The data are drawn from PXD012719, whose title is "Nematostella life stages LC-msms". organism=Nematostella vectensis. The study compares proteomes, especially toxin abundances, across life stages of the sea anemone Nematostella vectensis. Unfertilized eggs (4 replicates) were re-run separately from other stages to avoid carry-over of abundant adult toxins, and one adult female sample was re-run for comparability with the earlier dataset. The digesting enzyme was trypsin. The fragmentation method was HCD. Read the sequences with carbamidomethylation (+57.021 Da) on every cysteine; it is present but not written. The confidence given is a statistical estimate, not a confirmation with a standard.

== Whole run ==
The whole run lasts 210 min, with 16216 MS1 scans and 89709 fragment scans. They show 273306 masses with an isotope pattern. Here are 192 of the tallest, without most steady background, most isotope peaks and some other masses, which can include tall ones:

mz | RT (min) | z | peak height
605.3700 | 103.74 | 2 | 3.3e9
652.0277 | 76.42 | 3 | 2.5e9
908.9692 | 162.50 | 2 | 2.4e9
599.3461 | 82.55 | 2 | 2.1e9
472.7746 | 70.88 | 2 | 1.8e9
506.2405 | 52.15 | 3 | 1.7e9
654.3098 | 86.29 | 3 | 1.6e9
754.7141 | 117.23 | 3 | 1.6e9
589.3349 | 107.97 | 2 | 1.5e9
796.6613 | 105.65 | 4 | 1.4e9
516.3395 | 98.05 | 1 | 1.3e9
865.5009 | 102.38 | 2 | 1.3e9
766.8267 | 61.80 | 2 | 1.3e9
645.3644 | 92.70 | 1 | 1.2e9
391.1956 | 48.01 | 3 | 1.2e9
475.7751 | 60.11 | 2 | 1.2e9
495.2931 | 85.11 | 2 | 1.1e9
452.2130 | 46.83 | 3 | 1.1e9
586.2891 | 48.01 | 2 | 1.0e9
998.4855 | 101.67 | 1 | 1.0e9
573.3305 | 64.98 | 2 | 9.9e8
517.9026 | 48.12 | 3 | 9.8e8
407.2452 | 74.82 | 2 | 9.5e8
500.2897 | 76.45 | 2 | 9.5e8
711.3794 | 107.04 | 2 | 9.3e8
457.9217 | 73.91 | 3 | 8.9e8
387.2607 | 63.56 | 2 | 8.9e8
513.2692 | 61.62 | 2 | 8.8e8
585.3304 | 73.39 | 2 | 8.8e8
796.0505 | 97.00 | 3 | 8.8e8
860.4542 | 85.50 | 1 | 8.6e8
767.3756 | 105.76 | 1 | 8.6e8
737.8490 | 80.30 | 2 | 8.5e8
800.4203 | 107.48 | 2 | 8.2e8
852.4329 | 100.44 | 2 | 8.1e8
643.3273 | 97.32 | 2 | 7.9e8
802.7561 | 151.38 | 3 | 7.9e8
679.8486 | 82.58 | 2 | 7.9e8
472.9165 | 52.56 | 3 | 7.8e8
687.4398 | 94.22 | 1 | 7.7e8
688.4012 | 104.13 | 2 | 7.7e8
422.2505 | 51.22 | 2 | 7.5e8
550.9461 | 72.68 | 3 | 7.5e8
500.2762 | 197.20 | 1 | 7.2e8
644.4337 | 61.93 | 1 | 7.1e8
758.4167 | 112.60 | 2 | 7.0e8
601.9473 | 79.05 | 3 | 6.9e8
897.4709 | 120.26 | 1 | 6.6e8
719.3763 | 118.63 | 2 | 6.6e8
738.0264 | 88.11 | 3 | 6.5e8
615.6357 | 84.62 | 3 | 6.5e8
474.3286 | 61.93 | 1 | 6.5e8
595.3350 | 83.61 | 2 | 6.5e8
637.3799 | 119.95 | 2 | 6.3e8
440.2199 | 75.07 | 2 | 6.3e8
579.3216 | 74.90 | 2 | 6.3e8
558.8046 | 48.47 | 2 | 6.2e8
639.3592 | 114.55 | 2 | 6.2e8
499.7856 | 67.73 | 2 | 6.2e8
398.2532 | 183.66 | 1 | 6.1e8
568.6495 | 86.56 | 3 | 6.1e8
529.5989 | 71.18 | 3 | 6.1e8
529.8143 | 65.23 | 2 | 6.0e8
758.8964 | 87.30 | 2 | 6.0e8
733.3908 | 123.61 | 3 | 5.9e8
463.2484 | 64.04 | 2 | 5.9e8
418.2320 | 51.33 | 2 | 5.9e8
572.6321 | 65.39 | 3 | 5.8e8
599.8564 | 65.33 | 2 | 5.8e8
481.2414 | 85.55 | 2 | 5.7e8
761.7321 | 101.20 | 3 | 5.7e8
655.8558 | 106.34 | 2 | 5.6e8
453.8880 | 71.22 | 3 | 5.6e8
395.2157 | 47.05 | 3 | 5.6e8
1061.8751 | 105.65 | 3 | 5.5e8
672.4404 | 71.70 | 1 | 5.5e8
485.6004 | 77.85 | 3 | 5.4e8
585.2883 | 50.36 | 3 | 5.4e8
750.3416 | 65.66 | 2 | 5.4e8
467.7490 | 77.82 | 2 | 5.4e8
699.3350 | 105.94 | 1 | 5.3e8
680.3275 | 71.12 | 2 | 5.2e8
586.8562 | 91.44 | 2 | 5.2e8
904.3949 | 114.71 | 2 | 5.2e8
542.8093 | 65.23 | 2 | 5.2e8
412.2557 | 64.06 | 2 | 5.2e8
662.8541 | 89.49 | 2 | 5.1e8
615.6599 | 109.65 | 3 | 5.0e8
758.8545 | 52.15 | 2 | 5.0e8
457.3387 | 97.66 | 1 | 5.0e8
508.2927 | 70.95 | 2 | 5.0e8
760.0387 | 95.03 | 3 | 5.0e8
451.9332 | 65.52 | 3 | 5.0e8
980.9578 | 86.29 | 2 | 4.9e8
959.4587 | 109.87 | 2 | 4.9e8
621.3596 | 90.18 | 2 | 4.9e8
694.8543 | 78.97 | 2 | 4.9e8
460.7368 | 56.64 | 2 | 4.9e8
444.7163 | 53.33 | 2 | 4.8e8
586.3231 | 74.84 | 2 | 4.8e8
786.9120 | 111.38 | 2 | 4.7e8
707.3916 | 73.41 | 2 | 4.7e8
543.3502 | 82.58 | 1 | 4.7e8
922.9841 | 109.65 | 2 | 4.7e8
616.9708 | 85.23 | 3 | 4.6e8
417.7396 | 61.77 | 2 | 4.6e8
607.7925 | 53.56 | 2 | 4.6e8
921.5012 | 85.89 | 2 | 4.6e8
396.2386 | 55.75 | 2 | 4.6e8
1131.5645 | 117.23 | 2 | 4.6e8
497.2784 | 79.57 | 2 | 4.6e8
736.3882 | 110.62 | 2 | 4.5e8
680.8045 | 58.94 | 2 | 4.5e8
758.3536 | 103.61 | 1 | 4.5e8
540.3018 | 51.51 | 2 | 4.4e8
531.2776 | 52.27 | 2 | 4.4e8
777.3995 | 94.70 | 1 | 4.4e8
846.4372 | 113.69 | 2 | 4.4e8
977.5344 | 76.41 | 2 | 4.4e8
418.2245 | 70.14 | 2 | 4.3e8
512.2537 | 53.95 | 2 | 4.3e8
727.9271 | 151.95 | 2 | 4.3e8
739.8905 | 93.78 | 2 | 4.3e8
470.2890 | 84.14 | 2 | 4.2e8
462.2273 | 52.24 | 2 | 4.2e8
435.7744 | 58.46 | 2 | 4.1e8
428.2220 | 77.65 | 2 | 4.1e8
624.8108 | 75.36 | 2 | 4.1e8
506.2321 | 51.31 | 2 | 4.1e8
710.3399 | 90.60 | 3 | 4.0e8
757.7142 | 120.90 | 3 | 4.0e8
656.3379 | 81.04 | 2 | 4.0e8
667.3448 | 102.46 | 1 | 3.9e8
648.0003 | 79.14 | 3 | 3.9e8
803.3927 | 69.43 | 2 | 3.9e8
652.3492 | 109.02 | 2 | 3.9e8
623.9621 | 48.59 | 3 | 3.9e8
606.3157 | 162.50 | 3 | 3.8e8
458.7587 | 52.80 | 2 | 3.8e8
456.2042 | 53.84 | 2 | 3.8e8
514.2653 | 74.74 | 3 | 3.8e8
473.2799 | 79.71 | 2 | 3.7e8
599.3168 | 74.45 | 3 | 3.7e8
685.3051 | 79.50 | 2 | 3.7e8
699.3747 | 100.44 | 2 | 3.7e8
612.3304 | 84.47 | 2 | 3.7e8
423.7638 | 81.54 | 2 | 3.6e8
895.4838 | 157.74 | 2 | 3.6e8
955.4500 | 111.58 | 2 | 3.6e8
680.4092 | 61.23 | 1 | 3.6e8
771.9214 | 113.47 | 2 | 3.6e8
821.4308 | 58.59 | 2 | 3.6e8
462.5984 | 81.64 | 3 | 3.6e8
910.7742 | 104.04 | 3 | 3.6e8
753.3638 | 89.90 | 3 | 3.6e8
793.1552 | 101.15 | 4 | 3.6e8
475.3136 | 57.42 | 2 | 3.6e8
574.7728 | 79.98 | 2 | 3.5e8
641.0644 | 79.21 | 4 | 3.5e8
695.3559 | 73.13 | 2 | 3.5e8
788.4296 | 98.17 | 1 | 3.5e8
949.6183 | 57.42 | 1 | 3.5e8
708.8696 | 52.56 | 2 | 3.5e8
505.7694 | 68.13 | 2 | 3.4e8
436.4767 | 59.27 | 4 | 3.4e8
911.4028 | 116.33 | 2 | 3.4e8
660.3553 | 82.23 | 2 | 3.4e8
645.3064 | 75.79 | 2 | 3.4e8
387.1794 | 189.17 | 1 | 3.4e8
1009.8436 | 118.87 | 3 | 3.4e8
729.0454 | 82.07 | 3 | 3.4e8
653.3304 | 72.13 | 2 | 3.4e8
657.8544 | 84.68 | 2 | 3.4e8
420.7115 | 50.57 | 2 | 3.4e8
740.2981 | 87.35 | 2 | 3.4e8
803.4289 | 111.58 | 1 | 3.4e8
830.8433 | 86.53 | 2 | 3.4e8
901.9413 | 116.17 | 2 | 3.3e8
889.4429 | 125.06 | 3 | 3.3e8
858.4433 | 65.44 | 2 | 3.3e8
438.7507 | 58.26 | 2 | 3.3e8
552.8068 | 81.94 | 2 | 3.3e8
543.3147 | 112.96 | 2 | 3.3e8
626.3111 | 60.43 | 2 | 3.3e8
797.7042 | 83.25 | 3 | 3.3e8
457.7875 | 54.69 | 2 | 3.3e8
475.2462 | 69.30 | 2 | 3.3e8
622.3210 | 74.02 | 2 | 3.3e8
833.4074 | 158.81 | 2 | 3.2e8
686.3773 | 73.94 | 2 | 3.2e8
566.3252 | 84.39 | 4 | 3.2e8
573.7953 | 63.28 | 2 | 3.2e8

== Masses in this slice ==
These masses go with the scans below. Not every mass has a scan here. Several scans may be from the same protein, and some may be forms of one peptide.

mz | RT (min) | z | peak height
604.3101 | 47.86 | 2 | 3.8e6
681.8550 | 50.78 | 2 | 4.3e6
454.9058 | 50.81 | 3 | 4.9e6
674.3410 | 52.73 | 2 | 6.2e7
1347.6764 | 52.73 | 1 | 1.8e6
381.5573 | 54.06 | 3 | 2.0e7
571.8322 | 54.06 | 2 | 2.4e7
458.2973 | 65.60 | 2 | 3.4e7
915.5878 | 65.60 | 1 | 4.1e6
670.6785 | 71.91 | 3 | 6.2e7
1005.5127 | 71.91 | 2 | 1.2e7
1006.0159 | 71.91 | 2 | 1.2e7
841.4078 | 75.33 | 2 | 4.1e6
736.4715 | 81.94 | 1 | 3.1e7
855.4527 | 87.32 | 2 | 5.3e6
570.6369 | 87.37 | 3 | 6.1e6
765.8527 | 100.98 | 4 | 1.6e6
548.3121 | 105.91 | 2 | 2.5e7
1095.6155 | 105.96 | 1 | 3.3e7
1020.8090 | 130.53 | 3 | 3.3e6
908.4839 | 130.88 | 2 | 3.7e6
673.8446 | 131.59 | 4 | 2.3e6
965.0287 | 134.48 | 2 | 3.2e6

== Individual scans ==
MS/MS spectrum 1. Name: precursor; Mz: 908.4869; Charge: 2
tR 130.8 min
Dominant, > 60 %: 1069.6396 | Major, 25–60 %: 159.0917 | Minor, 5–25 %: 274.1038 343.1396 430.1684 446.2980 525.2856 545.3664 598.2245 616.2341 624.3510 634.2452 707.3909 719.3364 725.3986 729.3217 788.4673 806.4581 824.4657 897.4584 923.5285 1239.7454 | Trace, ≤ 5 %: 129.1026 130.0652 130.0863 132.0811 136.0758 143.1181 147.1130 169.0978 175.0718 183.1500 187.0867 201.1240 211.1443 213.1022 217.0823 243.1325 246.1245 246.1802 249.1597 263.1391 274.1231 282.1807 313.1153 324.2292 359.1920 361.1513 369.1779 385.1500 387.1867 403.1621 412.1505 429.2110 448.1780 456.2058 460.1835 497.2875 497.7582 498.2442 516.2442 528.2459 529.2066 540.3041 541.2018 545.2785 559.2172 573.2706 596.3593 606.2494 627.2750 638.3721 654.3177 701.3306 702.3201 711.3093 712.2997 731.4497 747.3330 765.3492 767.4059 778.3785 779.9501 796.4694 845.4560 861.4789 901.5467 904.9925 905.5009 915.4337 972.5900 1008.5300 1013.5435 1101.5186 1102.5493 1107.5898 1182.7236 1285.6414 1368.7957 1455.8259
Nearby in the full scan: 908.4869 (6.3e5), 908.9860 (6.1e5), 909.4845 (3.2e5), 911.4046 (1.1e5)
Labelled peaks: 147.1130: y1 +K, 246.1802: y2 +V, 446.2980: y4 +TV, 545.3664: y5 +V, 731.4497: y6 +W, 788.4673: y7 +G, 901.5467: y8 +L, 972.5900: y9 +A, 1069.6396: y10 +P, 1182.7236: y11 +I, 1239.7454: y12 +G, 1368.7957: y13 +E, 1455.8259: y14 +S, 175.0718: b2 +SS, 361.1513: b3 +W, 448.1780: b4 +S, 634.2452: b6 +EG, 747.3330: b7 +I, 915.4337: b9 +PA, 129.1026: y1-H2O, 130.0863: y1-NH3, 343.1396: b3-H2O, 430.1684: b4-H2O, 559.2172: b5-H2O, 616.2341: b6-H2O, 729.3217: b7-H2O, 606.2494: a6, 719.3364: a7, 169.0978: int PA, 183.1500: int IP-CO, 201.1240: int VT, 211.1443: int IP, 217.0823: int SE, 274.1038: int SEG, 282.1807: int IPA, 385.1500: int WSE-H2O, 387.1867: int SEGI, 403.1621: int WSE, 460.1835: int WSEG, 525.2856: int PALGW, 624.3510: int PALGWV, 159.0917: imm. W
Candidate: SSWSEGIPALGWVTVVK
Posterior probability: 0.99
Protein: Adenylyl cyclase-associated protein (NEMVEDRAFT_v1g161560, A7RQH5)

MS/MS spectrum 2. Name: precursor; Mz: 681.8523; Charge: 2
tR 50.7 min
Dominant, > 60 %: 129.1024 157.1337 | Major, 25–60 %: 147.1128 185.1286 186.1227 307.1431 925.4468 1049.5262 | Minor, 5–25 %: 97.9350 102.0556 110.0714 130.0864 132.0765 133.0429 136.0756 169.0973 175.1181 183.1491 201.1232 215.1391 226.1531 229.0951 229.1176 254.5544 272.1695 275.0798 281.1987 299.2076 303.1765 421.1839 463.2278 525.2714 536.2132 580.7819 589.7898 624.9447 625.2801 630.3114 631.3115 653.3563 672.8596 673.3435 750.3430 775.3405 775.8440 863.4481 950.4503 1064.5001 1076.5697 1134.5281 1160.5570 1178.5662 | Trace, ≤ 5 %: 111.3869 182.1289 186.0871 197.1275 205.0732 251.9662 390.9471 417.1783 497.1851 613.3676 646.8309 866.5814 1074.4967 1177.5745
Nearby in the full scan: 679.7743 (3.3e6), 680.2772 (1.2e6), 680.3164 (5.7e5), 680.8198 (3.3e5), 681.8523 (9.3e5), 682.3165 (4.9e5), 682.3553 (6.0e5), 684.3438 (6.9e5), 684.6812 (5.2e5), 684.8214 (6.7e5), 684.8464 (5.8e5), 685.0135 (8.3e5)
Labelled peaks: 147.1128: y1 +K, 307.1431: y2 +C, 421.1839: y3 +N, 536.2132: y4 +D, 750.3430: y6 +TL, 950.4503: y8 +SI, 1064.5001: y9 +N, 1177.5745: y10 +I, 186.1227: b2 +GK, 299.2076: b3 +I, 613.3676: b6 +NSI, 129.1024: y1-H2O, 130.0864: y1-NH3, 1160.5570: y10-NH3, 580.7819: y10-NH3²⁺, 169.0973: b2-NH3, 281.1987: b3-H2O, 672.8596: parent-H2O²⁺, 673.3435: parent-NH3²⁺, 133.0429: imm. C(cam)
Candidate: GKINSITLDNCK
Posterior probability: 0.90
Protein: Adenylyl cyclase-associated protein (NEMVEDRAFT_v1g161560, A7RQH5)

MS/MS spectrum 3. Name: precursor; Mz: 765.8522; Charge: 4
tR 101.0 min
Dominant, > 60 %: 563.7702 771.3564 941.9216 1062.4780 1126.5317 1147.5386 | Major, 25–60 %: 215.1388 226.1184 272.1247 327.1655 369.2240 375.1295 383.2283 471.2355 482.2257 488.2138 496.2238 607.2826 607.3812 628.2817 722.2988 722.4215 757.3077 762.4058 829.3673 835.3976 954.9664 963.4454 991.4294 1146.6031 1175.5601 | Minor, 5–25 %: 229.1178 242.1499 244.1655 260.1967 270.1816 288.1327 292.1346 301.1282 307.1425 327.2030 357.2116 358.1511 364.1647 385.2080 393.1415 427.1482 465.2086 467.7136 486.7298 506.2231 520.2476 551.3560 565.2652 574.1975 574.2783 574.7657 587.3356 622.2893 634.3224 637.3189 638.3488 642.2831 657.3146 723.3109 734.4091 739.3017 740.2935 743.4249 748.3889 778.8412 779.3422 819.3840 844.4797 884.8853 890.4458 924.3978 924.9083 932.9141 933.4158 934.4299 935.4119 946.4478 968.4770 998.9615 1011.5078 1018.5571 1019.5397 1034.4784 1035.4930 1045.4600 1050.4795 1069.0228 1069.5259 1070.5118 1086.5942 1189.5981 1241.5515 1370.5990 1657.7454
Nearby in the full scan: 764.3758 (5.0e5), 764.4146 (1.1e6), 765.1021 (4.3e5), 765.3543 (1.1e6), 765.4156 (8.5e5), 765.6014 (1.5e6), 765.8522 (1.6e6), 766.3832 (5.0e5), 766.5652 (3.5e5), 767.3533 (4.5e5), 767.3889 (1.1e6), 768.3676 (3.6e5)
Labelled peaks: none
Candidate: not identified

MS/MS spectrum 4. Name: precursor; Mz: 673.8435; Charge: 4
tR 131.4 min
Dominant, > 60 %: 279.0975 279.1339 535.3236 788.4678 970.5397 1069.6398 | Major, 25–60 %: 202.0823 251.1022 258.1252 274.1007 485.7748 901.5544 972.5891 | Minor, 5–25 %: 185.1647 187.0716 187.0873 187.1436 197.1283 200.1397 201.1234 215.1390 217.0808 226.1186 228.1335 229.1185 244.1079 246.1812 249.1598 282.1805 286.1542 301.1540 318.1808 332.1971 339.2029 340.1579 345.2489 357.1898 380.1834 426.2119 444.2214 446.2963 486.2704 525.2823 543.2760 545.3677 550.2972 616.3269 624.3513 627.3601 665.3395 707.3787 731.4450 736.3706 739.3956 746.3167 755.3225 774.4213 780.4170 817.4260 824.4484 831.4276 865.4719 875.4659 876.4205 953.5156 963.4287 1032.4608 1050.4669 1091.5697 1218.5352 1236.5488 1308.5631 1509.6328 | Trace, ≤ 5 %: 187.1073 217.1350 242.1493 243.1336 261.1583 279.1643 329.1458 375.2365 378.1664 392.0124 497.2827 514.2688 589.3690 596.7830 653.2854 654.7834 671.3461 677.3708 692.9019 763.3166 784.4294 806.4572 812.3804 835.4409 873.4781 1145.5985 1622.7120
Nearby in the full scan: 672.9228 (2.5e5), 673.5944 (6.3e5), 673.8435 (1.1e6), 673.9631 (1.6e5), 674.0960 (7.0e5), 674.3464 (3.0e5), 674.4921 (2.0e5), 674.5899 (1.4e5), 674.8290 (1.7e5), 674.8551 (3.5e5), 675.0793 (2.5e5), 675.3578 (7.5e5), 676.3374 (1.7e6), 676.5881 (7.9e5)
Labelled peaks: 246.1812: y2 +VK, 345.2489: y3 +V, 446.2963: y4 +T, 545.3677: y5 +V, 731.4450: y6 +W, 788.4678: y7 +G, 901.5544: y8 +L, 972.5891: y9 +A, 1069.6398: y10 +P, 535.3236: y10²⁺, 202.0823: b2 +SN, 763.3166: b6, 963.4287: b8 +LS, 1050.4669: b9 +S, 1236.5488: b10 +W, 1509.6328: b13 +SEG, 755.3225: b13²⁺, 1622.7120: b14 +I, 215.1390: y4-NH3²⁺, 1032.4608: b9-H2O, 1218.5352: b10-H2O, 653.2854: b11-H2O²⁺, 746.3167: b13-H2O²⁺, 242.1493: int ALG, 274.1007: int SEG, 282.1805: int IPA, 339.2029: int GIPA, 357.1898: int LGW, 444.2214: int GWVT, 486.2704: int WVTV, 525.2823: int PALGW, 624.3513: int PALGWV
Candidate: SNYFNHLSSWSEGIPALGWVTVVK selected as M+1
Posterior probability: 0.99
Protein: Adenylyl cyclase-associated protein (NEMVEDRAFT_v1g161560, A7RQH5)

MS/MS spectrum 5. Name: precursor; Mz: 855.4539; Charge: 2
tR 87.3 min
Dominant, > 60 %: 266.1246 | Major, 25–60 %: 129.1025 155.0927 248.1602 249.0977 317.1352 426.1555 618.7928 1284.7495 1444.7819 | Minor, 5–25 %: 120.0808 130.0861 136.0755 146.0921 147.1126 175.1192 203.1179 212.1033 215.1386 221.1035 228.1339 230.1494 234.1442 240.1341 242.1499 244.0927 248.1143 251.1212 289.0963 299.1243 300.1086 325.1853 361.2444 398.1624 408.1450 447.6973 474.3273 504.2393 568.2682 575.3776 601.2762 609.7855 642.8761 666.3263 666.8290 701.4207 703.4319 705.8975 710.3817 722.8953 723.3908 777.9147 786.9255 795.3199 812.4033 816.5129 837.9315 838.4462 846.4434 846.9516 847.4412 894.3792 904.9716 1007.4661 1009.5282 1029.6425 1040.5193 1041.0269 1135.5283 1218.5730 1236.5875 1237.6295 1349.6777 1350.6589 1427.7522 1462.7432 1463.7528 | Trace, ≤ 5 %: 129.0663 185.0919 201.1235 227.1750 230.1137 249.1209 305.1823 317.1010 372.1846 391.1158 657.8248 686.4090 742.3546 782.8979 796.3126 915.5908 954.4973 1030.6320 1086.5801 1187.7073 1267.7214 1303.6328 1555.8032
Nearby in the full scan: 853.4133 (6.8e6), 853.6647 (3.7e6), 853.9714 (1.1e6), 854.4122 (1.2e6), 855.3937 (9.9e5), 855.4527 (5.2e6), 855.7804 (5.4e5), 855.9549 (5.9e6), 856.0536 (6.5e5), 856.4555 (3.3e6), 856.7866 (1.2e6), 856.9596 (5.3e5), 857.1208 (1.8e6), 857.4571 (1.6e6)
Labelled peaks: 147.1126: y1 +K, 248.1602: y2 +T, 361.2444: y3 +L, 474.3273: y4 +L, 575.3776: y5 +T, 703.4319: y6 +Q, 816.5129: y7 +L, 915.5908: y8 +V, 1187.7073: y11 +SAN, 1284.7495: y12 +P, 642.8761: y12²⁺, 1444.7819: y13 +C, 722.8953: y13²⁺, 786.9255: y14²⁺ +Q, 266.1246: b2 +HQ, 426.1555: b3 +C, 795.3199: b7, 398.1624: b7²⁺, 894.3792: b8 +V, 447.6973: b8²⁺, 1007.4661: b9 +L, 504.2393: b9²⁺, 1135.5283: b10 +Q, 568.2682: b10²⁺, 1236.5875: b11 +T, 618.7928: b11²⁺, 1462.7432: b13 +LL, 129.1025: y1-H2O, 130.0861: y1-NH3, 230.1494: y2-H2O, 686.4090: y6-NH3, 1267.7214: y12-NH3, 1427.7522: y13-NH3, 1555.8032: y14-NH3, 777.9147: y14-H2O²⁺, 248.1143: b2-H2O, 249.0977: b2-NH3, 408.1450: b3-H2O, 1218.5730: b11-H2O, 609.7855: b11-H2O²⁺, 666.3263: b12-H2O²⁺, 846.4434: parent-H2O²⁺, 185.0919: int PS, 212.1033: int QT-H2O, 215.1386: int TL, 227.1750: int LL, 230.1137: int QT, 242.1499: int LQ, 289.0963: int QC, 372.1846: int SANV, 666.8290: b12-H2O²⁺ iso1, 723.3908: y13²⁺ iso1, 1463.7528: b13 iso1
Candidate: HQCPSANVLQTLLTK
Posterior probability: 0.99
Protein: Adenylyl cyclase-associated protein (NEMVEDRAFT_v1g161560, A7RQH5)

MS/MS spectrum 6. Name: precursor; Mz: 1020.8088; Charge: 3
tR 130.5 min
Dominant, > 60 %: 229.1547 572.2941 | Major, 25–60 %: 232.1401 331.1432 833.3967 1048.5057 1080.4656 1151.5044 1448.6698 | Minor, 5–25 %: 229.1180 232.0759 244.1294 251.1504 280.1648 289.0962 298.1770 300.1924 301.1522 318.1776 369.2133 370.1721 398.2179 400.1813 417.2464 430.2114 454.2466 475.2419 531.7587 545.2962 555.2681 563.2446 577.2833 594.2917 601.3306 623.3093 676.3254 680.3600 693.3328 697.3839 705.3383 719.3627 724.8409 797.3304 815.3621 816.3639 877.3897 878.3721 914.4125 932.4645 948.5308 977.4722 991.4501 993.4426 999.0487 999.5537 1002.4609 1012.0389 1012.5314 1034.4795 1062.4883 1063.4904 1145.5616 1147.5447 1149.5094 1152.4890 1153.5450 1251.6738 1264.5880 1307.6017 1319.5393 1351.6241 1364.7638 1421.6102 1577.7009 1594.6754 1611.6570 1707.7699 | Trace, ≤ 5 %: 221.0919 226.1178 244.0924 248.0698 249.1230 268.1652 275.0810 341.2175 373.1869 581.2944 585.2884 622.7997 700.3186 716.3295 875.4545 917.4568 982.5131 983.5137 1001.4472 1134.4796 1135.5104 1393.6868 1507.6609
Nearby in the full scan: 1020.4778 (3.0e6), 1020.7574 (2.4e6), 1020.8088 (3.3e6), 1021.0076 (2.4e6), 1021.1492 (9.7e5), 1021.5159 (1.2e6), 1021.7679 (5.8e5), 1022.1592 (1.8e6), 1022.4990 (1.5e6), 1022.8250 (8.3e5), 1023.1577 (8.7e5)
Labelled peaks: 318.1776: y3 +NGK, 417.2464: y4 +V, 545.2962: y5 +Q, 705.3383: y6 +C, 833.3967: y7 +Q, 932.4645: y8 +V, 1147.5447: y10 +QS, 1307.6017: y11 +C, 1421.6102: y12 +N, 1034.4795: y18²⁺, 232.0759: b2 +CA, 331.1432: b3 +V, 430.2114: b4 +V, 577.2833: b5 +F, 878.3721: b8 +DDA, 991.4501: b9 +I, 1062.4883: b10 +A, 301.1522: y3-NH3, 816.3639: y7-NH3, 1002.4609: y9-NH3, 1063.4904: b10 iso1
Candidate: CAVVFDDAIATVEFVNCQSVQCQVNGK selected as M+2
Posterior probability: 0.99
Protein: Adenylyl cyclase-associated protein (NEMVEDRAFT_v1g161560, A7RQH5)

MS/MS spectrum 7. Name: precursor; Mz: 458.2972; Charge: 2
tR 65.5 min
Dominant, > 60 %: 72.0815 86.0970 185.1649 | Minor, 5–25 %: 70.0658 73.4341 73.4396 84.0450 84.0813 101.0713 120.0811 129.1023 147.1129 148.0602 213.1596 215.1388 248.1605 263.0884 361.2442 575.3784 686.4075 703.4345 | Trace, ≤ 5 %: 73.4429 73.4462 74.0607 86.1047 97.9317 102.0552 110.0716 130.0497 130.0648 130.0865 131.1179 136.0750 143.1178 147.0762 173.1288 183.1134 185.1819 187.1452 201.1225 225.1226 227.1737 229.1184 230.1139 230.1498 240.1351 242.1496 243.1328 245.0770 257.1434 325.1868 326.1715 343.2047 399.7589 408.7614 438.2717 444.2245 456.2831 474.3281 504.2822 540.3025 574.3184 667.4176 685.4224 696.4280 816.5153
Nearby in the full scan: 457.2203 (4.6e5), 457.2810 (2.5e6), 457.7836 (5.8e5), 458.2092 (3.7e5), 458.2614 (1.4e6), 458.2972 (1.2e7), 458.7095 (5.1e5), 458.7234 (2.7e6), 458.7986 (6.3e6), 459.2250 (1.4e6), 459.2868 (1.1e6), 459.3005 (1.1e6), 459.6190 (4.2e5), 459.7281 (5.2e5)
Against scan 5, this peptide measures about 794.31 Da lighter. The peaks in common include scan 5's y1, y2, y3, y4, y5, y6 and y7. Moved by the same mass: scan 5's b9 to 213.1596 (b2 here).
Labelled peaks: 147.1129: y1 +K, 248.1605: y2 +T, 361.2442: y3 +L, 474.3281: y4 +L, 575.3784: y5 +T, 703.4345: y6 +Q, 816.5153: y7 +L, 408.7614: y7²⁺, 213.1596: b2 +VL, 129.1023: y1-H2O, 130.0865: y1-NH3, 230.1498: y2-H2O, 685.4224: y6-H2O, 686.4075: y6-NH3, 399.7589: y7-H2O²⁺, 185.1649: a2, 187.1452: int TL-CO, 215.1388: int TL, 227.1737: int LL, 230.1139: int QT, 242.1496: int LQ, 456.2831: int LQTL, 72.0815: imm. V, 74.0607: imm. T, 84.0450: imm. Q-NH3, 84.0813: imm. K-NH3, 86.0970: imm. L/I, 101.0713: imm. Q
Candidate: VLQTLLTK
Posterior probability: 0.99
Protein: Adenylyl cyclase-associated protein (NEMVEDRAFT_v1g161560, A7RQH5)

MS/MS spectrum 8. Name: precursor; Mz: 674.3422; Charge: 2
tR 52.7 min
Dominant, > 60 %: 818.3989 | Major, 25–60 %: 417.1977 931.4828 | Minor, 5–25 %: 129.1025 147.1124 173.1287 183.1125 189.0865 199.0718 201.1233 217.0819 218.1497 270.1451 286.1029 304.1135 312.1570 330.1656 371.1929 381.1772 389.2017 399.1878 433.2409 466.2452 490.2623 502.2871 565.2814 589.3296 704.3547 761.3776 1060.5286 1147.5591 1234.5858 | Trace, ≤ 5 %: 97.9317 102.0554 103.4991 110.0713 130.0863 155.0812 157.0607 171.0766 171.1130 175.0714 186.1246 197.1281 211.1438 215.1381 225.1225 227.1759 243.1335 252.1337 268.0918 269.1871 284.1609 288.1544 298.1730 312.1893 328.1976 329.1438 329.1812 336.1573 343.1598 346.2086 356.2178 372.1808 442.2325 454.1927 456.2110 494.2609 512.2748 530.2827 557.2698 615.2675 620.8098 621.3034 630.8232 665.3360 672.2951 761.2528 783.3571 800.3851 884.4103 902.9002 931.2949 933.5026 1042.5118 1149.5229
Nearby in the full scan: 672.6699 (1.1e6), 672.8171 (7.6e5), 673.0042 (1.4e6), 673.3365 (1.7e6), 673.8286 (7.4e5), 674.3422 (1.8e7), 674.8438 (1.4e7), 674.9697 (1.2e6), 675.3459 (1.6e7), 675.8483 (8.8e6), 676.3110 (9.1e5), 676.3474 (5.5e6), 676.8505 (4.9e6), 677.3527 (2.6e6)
Labelled peaks: 147.1124: y1 +K, 218.1497: y2 +A, 346.2086: y3 +Q, 433.2409: y4 +S, 490.2623: y5 +G, 589.3296: y6 +V, 704.3547: y7 +D, 761.3776: y8 +G, 818.3989: y9 +G, 931.4828: y10 +I, 466.2452: y10²⁺, 1060.5286: y11 +E, 1147.5591: y12 +S, 1234.5858: y13 +S, 201.1233: b2 +IS, 288.1544: b3 +S, 417.1977: b4 +E, 530.2827: b5 +I, 129.1025: y1-H2O, 130.0863: y1-NH3, 328.1976: y3-H2O, 329.1812: y3-NH3, 800.3851: y9-H2O, 1042.5118: y11-H2O, 565.2814: y12-H2O²⁺, 183.1125: b2-H2O, 270.1451: b3-H2O, 399.1878: b4-H2O, 512.2748: b5-H2O, 173.1287: a2, 389.2017: a4, 502.2871: a5, 665.3360: parent-H2O²⁺, 157.0607: int SS-H2O, 171.1130: int IG, 175.0714: int SS, 189.0865: int SE-CO, 199.0718: int SE-H2O, 215.1381: int EI-CO, 217.0819: int SE, 225.1225: int EI-H2O, 243.1335: int EI, 286.1029: int SSE-H2O, 304.1135: int SSE, 312.1570: int SEI-H2O, 329.1438: int GGDV, 330.1656: int SEI, 343.1598: int IGGD, 102.0554: imm. E
Candidate: ISSEIGGDVGSQAK
Posterior probability: 0.99
Protein: Adenylyl cyclase-associated protein (NEMVEDRAFT_v1g161560, A7RQH5)

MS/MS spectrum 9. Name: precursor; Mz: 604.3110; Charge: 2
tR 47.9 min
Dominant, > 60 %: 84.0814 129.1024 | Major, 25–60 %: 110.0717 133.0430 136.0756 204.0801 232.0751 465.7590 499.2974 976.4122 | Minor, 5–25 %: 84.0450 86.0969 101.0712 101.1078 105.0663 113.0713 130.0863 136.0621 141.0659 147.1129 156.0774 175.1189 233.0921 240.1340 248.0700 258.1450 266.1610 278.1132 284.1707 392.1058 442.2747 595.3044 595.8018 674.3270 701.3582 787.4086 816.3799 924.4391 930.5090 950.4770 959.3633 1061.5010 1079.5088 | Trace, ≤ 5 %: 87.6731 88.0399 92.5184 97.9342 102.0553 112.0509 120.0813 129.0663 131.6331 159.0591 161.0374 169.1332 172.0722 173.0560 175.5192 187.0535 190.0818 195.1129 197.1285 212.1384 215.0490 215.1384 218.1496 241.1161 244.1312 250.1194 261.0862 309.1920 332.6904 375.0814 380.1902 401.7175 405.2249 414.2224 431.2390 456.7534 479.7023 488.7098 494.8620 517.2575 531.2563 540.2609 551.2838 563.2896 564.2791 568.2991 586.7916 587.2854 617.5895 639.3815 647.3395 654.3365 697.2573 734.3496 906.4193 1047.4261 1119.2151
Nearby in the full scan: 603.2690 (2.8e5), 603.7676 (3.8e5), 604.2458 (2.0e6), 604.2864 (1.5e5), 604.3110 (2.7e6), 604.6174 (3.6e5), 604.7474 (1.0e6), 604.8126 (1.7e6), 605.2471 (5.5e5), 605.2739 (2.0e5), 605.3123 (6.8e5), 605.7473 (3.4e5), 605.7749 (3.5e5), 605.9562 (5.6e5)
Labelled peaks: 147.1129: y1 +K, 284.1707: y2 +H, 431.2390: y3 +F, 674.3270: y5 +NE, 787.4086: y6 +I, 950.4770: y7 +Y, 1079.5088: y8 +E, 540.2609: y8²⁺, 258.1450: b2 +KE, 924.4391: b7, 1061.5010: b8 +H, 531.2563: b8²⁺, 129.1024: y1-H2O, 130.0863: y1-NH3, 266.1610: y2-H2O, 240.1340: b2-H2O, 241.1161: b2-NH3, 517.2575: b4-NH3, 380.1902: b6-H2O²⁺, 101.1078: a1, 595.3044: parent-H2O²⁺, 595.8018: parent-NH3²⁺, 84.0450: imm. E-H2O, 84.0814: imm. K-NH3, 86.0969: imm. L/I, 102.0553: imm. E, 110.0717: imm. H, 120.0813: imm. F, 136.0756: imm. Y
Candidate: KEYINEFHK
Posterior probability: 0.99
Protein: Adenylyl cyclase-associated protein (NEMVEDRAFT_v1g161560, A7RQH5)

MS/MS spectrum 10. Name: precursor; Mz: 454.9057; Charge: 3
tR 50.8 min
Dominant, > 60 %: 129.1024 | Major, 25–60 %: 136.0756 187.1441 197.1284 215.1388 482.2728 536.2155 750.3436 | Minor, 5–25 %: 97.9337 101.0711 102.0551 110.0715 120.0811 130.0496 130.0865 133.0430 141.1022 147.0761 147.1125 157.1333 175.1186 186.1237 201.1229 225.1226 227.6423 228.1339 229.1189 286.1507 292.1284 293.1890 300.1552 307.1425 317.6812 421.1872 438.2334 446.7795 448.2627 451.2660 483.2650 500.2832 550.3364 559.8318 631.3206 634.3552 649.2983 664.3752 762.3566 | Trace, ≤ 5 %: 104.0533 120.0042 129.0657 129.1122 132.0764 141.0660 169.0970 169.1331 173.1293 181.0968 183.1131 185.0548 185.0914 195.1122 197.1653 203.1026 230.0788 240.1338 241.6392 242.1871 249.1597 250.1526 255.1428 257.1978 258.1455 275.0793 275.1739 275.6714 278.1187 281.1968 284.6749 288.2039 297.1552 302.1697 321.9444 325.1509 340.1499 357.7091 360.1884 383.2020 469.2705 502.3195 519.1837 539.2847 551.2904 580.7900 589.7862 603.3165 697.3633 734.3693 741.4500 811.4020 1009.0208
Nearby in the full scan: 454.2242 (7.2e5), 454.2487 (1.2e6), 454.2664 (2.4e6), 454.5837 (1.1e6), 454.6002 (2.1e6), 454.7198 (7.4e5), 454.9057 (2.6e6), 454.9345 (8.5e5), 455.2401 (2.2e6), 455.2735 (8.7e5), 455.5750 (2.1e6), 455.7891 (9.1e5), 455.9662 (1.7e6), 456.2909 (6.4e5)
The same neutral mass as scan 2, at another charge and at about the same time. The peaks in common include scan 2's b2, y1, y2, y3, y4 and y6.
Labelled peaks: 147.1125: y1 +K, 307.1425: y2 +C, 421.1872: y3 +N, 536.2155: y4 +D, 649.2983: y5 +L, 325.1509: y5²⁺, 750.3436: y6 +T, 186.1237: b2 +GK, 500.2832: b5 +INS, 357.7091: b7²⁺ +IT, 129.1024: y1-H2O, 130.0865: y1-NH3, 519.1837: y4-NH3, 580.7900: y10-NH3²⁺, 169.0970: b2-NH3, 281.1968: b3-H2O, 141.1022: b3-H2O²⁺, 482.2728: b5-H2O, 241.6392: b5-H2O²⁺, 302.1697: int SIT, 133.0430: imm. C(cam)
Candidate: GKINSITLDNCK
Posterior probability: 0.99
Protein: Adenylyl cyclase-associated protein (NEMVEDRAFT_v1g161560, A7RQH5)

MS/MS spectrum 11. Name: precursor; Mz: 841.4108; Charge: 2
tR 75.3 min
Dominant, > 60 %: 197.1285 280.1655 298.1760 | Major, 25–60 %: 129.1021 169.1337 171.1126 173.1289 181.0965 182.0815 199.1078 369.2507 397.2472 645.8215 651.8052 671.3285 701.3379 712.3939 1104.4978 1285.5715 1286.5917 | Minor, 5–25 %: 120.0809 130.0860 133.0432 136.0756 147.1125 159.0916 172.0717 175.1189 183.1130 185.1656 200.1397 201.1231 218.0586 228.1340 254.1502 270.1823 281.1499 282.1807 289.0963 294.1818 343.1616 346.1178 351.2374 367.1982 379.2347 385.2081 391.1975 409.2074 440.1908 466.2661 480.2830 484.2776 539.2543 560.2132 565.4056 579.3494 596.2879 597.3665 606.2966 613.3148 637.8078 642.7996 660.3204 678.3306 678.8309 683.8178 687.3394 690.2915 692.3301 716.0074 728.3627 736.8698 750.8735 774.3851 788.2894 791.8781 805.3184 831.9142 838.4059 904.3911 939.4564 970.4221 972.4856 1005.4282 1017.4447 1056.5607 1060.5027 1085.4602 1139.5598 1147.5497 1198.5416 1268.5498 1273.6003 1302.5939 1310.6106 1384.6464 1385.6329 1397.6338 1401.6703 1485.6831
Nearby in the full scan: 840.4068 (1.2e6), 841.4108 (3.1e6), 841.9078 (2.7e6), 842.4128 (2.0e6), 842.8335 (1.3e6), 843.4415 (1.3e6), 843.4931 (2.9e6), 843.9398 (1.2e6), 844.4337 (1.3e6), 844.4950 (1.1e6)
Labelled peaks: 182.0815: y1 +Y, 281.1499: y2 +V, 409.2074: y3 +Q, 970.4221: y8, 1085.4602: y9 +D, 1198.5416: y10 +I, 1285.5715: y11 +S, 1384.6464: y12 +V, 1485.6831: y13 +T, 791.8781: y14²⁺ +P, 197.1285: b2 +VP, 298.1760: b3 +T, 397.2472: b4 +V, 484.2776: b5 +S, 597.3665: b6 +I, 712.3939: b7 +D, 1056.5607: b10 +KTD, 1273.6003: b12 +GC, 1401.6703: b13 +Q, 701.3379: b13²⁺, 750.8735: b14²⁺ +V, 391.1975: y3-H2O, 1268.5498: y11-NH3, 683.8178: y12-H2O²⁺, 280.1655: b3-H2O, 379.2347: b4-H2O, 466.2661: b5-H2O, 579.3494: b6-H2O, 692.3301: b13-H2O²⁺, 169.1337: a2, 270.1823: a3, 369.2507: a4, 171.1126: int PT-CO, 173.1289: int TV-CO, 181.0965: int PT-H2O, 183.1130: int TV-H2O, 199.1078: int PT, 200.1397: int QV-CO, 201.1231: int TV, 218.0586: int GC, 228.1340: int QV, 289.0963: int CQ, 346.1178: int GCQ, 385.2081: int PTVS, 133.0432: imm. C(cam), 136.0756: imm. Y
Candidate: VPTVSIDKTDGCQVY
Posterior probability: 0.99
Protein: Adenylyl cyclase-associated protein (NEMVEDRAFT_v1g161560, A7RQH5)

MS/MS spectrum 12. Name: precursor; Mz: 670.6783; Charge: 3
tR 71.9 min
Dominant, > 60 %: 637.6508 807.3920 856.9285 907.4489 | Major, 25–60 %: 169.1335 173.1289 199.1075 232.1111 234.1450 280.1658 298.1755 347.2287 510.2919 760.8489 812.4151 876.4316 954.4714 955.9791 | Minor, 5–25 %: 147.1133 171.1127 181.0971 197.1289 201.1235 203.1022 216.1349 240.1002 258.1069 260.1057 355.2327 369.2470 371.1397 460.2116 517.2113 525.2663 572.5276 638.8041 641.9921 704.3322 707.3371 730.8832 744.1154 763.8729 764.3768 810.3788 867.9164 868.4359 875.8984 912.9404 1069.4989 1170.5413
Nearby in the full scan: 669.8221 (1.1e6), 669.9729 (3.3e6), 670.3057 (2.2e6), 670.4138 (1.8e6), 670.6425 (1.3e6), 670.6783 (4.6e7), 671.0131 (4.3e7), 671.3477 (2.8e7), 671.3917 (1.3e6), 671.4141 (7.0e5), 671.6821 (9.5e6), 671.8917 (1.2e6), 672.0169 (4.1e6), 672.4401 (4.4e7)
Compared with scan 11, this peptide measures about 328.21 Da heavier. Shared peaks include scan 11's b2 and b3. Moved by the same mass, divided by the ion's charge: scan 11's y1 to 510.2919 (y4 here), y14²⁺ to 955.9791 (y17²⁺ here).
Labelled peaks: 147.1133: y1 +K, 234.1450: y2 +S, 347.2287: y3 +L, 510.2919: y4 +Y, 954.4714: y8, 1069.4989: y9 +D, 1170.5413: y10 +T, 707.3371: y12²⁺ +DK, 763.8729: y13²⁺ +I, 807.3920: y14²⁺ +S, 856.9285: y15²⁺ +V, 907.4489: y16²⁺ +T, 955.9791: y17²⁺ +P, 637.6508: y17³⁺, 197.1289: b2 +VP, 298.1755: b3 +T, 216.1349: y2-H2O, 280.1658: b3-H2O, 169.1335: a2, 171.1127: int PT-CO, 173.1289: int TV-CO, 181.0971: int PT-H2O, 199.1075: int PT, 201.1235: int TV, 764.3768: y13²⁺ iso1
Candidate: VPTVSIDKTDGCQVYLSK
Posterior probability: 0.99
Protein: Adenylyl cyclase-associated protein (NEMVEDRAFT_v1g161560, A7RQH5)

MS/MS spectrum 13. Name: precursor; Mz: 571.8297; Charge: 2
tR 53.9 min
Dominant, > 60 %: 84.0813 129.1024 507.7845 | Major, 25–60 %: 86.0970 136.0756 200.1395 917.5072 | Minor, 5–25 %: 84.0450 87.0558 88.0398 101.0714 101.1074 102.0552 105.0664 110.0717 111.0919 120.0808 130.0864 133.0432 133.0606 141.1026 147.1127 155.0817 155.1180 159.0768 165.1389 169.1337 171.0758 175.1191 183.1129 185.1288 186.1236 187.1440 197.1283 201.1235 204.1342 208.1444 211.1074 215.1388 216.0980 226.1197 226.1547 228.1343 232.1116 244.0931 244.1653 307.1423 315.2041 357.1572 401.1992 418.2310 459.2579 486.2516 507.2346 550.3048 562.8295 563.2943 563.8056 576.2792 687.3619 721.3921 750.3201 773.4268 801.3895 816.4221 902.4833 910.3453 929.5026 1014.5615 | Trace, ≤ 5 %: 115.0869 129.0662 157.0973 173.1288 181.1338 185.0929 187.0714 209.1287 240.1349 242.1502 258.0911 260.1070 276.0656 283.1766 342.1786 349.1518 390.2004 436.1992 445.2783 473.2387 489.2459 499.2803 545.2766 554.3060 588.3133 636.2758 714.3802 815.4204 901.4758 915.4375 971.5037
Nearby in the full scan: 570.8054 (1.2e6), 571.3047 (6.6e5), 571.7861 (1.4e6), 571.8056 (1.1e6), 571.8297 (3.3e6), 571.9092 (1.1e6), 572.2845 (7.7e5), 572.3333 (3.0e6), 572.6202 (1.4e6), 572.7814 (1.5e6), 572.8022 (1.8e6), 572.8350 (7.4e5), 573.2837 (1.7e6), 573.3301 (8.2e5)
Labelled peaks: 147.1127: y1 +K, 204.1342: y2 +G, 445.2783: y4 +LQ, 721.3921: y6 +FE, 917.5072: y8 +PV, 459.2579: y8²⁺, 1014.5615: y9 +P, 507.7845: y9²⁺, 226.1547: b2 +KP, 129.1024: y1-H2O, 130.0864: y1-NH3, 186.1236: y2-H2O, 208.1444: b2-H2O, 209.1287: b2-NH3, 101.1074: a1, 562.8295: parent-H2O²⁺, 390.2004: int FEL, 473.2387: int PVFE, 714.3802: int PVFELQ, 84.0450: imm. E-H2O, 84.0813: imm. K-NH3, 86.0970: imm. L/I, 101.0714: imm. Q, 102.0552: imm. E, 120.0808: imm. F
Candidate: KPPVFELQGK
Posterior probability: 0.99
Protein: Adenylyl cyclase-associated protein (NEMVEDRAFT_v1g161560, A7RQH5)

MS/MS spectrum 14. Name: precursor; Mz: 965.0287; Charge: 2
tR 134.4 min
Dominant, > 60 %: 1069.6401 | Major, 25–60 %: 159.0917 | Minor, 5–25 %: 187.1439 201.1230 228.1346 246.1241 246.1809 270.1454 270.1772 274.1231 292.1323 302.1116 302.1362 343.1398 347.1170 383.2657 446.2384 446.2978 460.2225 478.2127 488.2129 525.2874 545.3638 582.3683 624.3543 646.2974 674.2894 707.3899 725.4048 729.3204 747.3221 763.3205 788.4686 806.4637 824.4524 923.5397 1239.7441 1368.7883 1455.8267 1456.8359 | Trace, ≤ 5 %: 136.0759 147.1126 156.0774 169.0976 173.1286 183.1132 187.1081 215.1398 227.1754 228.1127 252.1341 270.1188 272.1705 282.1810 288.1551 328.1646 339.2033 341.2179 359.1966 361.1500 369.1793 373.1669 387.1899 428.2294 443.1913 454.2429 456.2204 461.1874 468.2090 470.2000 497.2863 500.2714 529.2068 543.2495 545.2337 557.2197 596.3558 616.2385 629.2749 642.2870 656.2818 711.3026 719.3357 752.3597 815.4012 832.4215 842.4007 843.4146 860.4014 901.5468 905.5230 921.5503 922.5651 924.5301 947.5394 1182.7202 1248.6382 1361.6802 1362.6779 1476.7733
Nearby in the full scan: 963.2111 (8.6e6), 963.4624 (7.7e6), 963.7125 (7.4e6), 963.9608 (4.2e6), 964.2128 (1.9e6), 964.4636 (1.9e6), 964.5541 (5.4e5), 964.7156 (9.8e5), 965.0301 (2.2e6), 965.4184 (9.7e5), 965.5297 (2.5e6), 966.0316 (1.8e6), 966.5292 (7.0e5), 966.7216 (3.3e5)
Relative to scan 1, this peptide measures about 113.08 Da heavier. Recurring here: scan 1's y5, y7, y8, y10, y11, y12, y13 and y14. Shifted by that mass: scan 1's b2 to 288.1551 (b3 here), b6 to 747.3221 (b7 here), b7 to 860.4014 (b8 here).
Labelled peaks: 147.1126: y1 +K, 246.1809: y2 +V, 446.2978: y4 +TV, 545.3638: y5 +V, 788.4686: y7 +GW, 901.5468: y8 +L, 1069.6401: y10 +PA, 1182.7202: y11 +I, 1239.7441: y12 +G, 1368.7883: y13 +E, 1455.8267: y14 +S, 201.1230: b2 +LS, 288.1551: b3 +S, 747.3221: b7, 860.4014: b8 +I, 183.1132: b2-H2O, 270.1454: b3-H2O, 456.2204: b4-H2O, 543.2495: b5-H2O, 729.3204: b7-H2O, 842.4007: b8-H2O, 173.1286: a2, 719.3357: a7, 832.4215: a8, 282.1810: int IPA, 339.2033: int GIPA, 343.1398: int SSW-H2O, 361.1500: int SSW, 387.1899: int SEGI, 428.2294: int ALGW, 624.3543: int PALGWV, 159.0917: imm. W, 1456.8359: y14 iso1
Candidate: LSSWSEGIPALGWVTVVK
Posterior probability: 0.99
Protein: Adenylyl cyclase-associated protein (NEMVEDRAFT_v1g161560, A7RQH5)

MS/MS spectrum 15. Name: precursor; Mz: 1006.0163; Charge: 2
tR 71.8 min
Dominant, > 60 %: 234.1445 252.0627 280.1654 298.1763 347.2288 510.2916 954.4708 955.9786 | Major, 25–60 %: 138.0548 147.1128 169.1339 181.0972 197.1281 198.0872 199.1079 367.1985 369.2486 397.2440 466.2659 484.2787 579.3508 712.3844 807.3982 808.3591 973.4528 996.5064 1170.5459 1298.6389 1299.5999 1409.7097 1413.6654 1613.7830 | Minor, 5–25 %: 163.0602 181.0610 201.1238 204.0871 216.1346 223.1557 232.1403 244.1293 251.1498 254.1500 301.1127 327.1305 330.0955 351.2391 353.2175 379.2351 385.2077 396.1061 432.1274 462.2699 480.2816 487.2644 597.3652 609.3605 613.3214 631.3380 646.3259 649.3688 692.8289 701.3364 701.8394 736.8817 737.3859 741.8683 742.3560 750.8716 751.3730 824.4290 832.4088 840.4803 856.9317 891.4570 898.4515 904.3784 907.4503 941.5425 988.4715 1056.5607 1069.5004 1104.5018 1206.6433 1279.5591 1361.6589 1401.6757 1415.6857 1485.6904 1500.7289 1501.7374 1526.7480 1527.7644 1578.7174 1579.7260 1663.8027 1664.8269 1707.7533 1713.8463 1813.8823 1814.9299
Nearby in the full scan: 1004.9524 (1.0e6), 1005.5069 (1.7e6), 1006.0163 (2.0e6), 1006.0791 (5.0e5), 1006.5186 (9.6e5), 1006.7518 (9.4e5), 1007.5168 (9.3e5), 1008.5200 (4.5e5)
Labelled peaks: 147.1128: y1 +K, 234.1445: y2 +S, 347.2288: y3 +L, 510.2916: y4 +Y, 609.3605: y5 +V, 954.4708: y8 +GCQ, 1069.5004: y9 +D, 1170.5459: y10 +T, 1298.6389: y11 +K, 1413.6654: y12 +D, 1526.7480: y13 +I, 1613.7830: y14 +S, 807.3982: y14²⁺, 856.9317: y15²⁺ +V, 1813.8823: y16 +T, 907.4503: y16²⁺, 955.9786: y17²⁺ +P, 197.1281: b2 +VP, 298.1763: b3 +T, 397.2440: b4 +V, 484.2787: b5 +S, 597.3652: b6 +I, 712.3844: b7 +D, 840.4803: b8 +K, 1056.5607: b10 +TD, 1401.6757: b13 +GCQ, 701.3364: b13²⁺, 1500.7289: b14 +V, 750.8716: b14²⁺, 1663.8027: b15 +Y, 832.4088: b15²⁺, 216.1346: y2-H2O, 898.4515: y16-H2O²⁺, 280.1654: b3-H2O, 379.2351: b4-H2O, 466.2659: b5-H2O, 579.3508: b6-H2O, 692.8289: b13-NH3²⁺, 741.8683: b14-H2O²⁺, 742.3560: b14-NH3²⁺, 169.1339: a2, 369.2486: a4, 996.5064: parent-H2O²⁺, 181.0972: int PT-H2O, 199.1079: int PT, 201.1238: int TV, 244.1293: int DK, 385.2077: int PTVS, 613.3214: int PTVSID, 701.8394: b13²⁺ iso1, 751.3730: b14²⁺ iso1, 1501.7374: b14 iso1, 1527.7644: y13 iso1
Candidate: VPTVSIDKTDGCQVYLSK selected as M+1
Posterior probability: 0.99
Protein: Adenylyl cyclase-associated protein (NEMVEDRAFT_v1g161560, A7RQH5)

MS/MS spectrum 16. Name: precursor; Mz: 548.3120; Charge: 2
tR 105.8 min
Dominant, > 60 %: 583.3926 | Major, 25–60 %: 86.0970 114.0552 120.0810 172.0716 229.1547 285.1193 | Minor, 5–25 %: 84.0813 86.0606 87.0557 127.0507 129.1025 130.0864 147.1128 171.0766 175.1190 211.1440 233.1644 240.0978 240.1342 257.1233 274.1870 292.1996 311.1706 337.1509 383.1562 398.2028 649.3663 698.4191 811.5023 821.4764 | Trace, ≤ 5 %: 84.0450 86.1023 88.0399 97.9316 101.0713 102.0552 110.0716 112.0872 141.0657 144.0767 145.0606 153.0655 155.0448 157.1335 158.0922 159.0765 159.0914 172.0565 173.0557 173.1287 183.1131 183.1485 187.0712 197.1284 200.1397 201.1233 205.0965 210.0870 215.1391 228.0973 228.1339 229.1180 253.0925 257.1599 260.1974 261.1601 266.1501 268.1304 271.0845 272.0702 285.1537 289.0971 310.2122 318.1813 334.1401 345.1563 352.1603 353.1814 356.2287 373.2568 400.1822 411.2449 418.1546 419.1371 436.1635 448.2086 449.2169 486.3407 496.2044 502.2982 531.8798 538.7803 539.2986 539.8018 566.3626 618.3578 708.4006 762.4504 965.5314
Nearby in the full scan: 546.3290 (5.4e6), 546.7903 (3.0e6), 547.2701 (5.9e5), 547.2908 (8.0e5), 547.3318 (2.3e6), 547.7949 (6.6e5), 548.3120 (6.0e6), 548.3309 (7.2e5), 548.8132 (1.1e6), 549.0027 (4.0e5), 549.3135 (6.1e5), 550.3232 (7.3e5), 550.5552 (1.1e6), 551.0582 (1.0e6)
Labelled peaks: 175.1190: y1 +R, 274.1870: y2 +V, 373.2568: y3 +V, 486.3407: y4 +L, 583.3926: y5 +P, 292.1996: y5²⁺, 698.4191: y6 +D, 811.5023: y7 +L, 114.0552: b1 +(ac)-A, 171.0766: b2 +G, 285.1193: b3 +N, 398.2028: b4 +L, 158.0922: y1-NH3, 257.1599: y2-NH3, 356.2287: y3-NH3, 566.3626: y5-NH3, 153.0655: b2-H2O, 496.2044: b5-NH3, 86.0606: a1, 257.1233: a3, 539.8018: parent-NH3²⁺, 144.0767: int GN-CO, 172.0716: int GN, 183.1485: int PL-CO, 200.1397: int NL-CO, 201.1233: int LD-CO, 211.1440: int PL, 228.1339: int NL, 229.1180: int LD, 285.1537: int GNL, 310.2122: int PLV, 400.1822: int GNLD, 86.0970: imm. L/I, 87.0557: imm. N, 88.0399: imm. D, 112.0872: imm. R-NH3
Candidate: (ac)-AGNLDPLVVR
Posterior probability: 0.99
Protein: Adenylyl cyclase-associated protein (NEMVEDRAFT_v1g161560, A7RQH5)

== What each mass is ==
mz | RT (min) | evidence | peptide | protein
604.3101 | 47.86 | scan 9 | KEYINEFHK | Adenylyl cyclase-associated protein (A7RQH5)
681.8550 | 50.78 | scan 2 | GKINSITLDNCK | Adenylyl cyclase-associated protein (A7RQH5)
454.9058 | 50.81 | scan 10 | GKINSITLDNCK | Adenylyl cyclase-associated protein (A7RQH5)
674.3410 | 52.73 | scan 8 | ISSEIGGDVGSQAK | Adenylyl cyclase-associated protein (A7RQH5)
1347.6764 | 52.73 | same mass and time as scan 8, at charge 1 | ISSEIGGDVGSQAK | Adenylyl cyclase-associated protein (A7RQH5)
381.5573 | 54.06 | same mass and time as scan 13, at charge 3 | KPPVFELQGK | Adenylyl cyclase-associated protein (A7RQH5)
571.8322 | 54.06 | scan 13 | KPPVFELQGK | Adenylyl cyclase-associated protein (A7RQH5)
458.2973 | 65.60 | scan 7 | VLQTLLTK | Adenylyl cyclase-associated protein (A7RQH5)
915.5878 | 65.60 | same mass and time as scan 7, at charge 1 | VLQTLLTK | Adenylyl cyclase-associated protein (A7RQH5)
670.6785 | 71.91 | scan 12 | VPTVSIDKTDGCQVYLSK | Adenylyl cyclase-associated protein (A7RQH5)
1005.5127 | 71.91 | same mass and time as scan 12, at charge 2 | VPTVSIDKTDGCQVYLSK | Adenylyl cyclase-associated protein (A7RQH5)
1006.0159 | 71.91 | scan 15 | VPTVSIDKTDGCQVYLSK selected as M+1 | Adenylyl cyclase-associated protein (A7RQH5)
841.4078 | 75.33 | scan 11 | VPTVSIDKTDGCQVY | Adenylyl cyclase-associated protein (A7RQH5)
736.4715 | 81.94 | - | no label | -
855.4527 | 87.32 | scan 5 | HQCPSANVLQTLLTK | Adenylyl cyclase-associated protein (A7RQH5)
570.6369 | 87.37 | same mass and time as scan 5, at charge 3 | HQCPSANVLQTLLTK | Adenylyl cyclase-associated protein (A7RQH5)
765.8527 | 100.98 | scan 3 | no label | -
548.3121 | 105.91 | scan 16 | (ac)-AGNLDPLVVR | Adenylyl cyclase-associated protein (A7RQH5)
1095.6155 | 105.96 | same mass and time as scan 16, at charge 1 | (ac)-AGNLDPLVVR | Adenylyl cyclase-associated protein (A7RQH5)
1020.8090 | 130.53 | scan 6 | CAVVFDDAIATVEFVNCQSVQCQVNGK selected as M+2 | Adenylyl cyclase-associated protein (A7RQH5)
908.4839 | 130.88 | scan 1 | SSWSEGIPALGWVTVVK | Adenylyl cyclase-associated protein (A7RQH5)
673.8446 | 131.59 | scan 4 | SNYFNHLSSWSEGIPALGWVTVVK selected as M+1 | Adenylyl cyclase-associated protein (A7RQH5)
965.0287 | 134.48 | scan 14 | LSSWSEGIPALGWVTVVK | Adenylyl cyclase-associated protein (A7RQH5)

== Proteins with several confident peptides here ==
- Scans 1, 2, 4, 5, 6, 7, 8, 9, 10, 11, 12, 13, 14, 15 and 16: 13 peptides of Adenylyl cyclase-associated protein (NEMVEDRAFT_v1g161560, A7RQH5). These scans cover residues 2-11, 58-71, 90-104, 122-145, 190-198, 307-316, 353-364 and 366-410 of its 463 residues.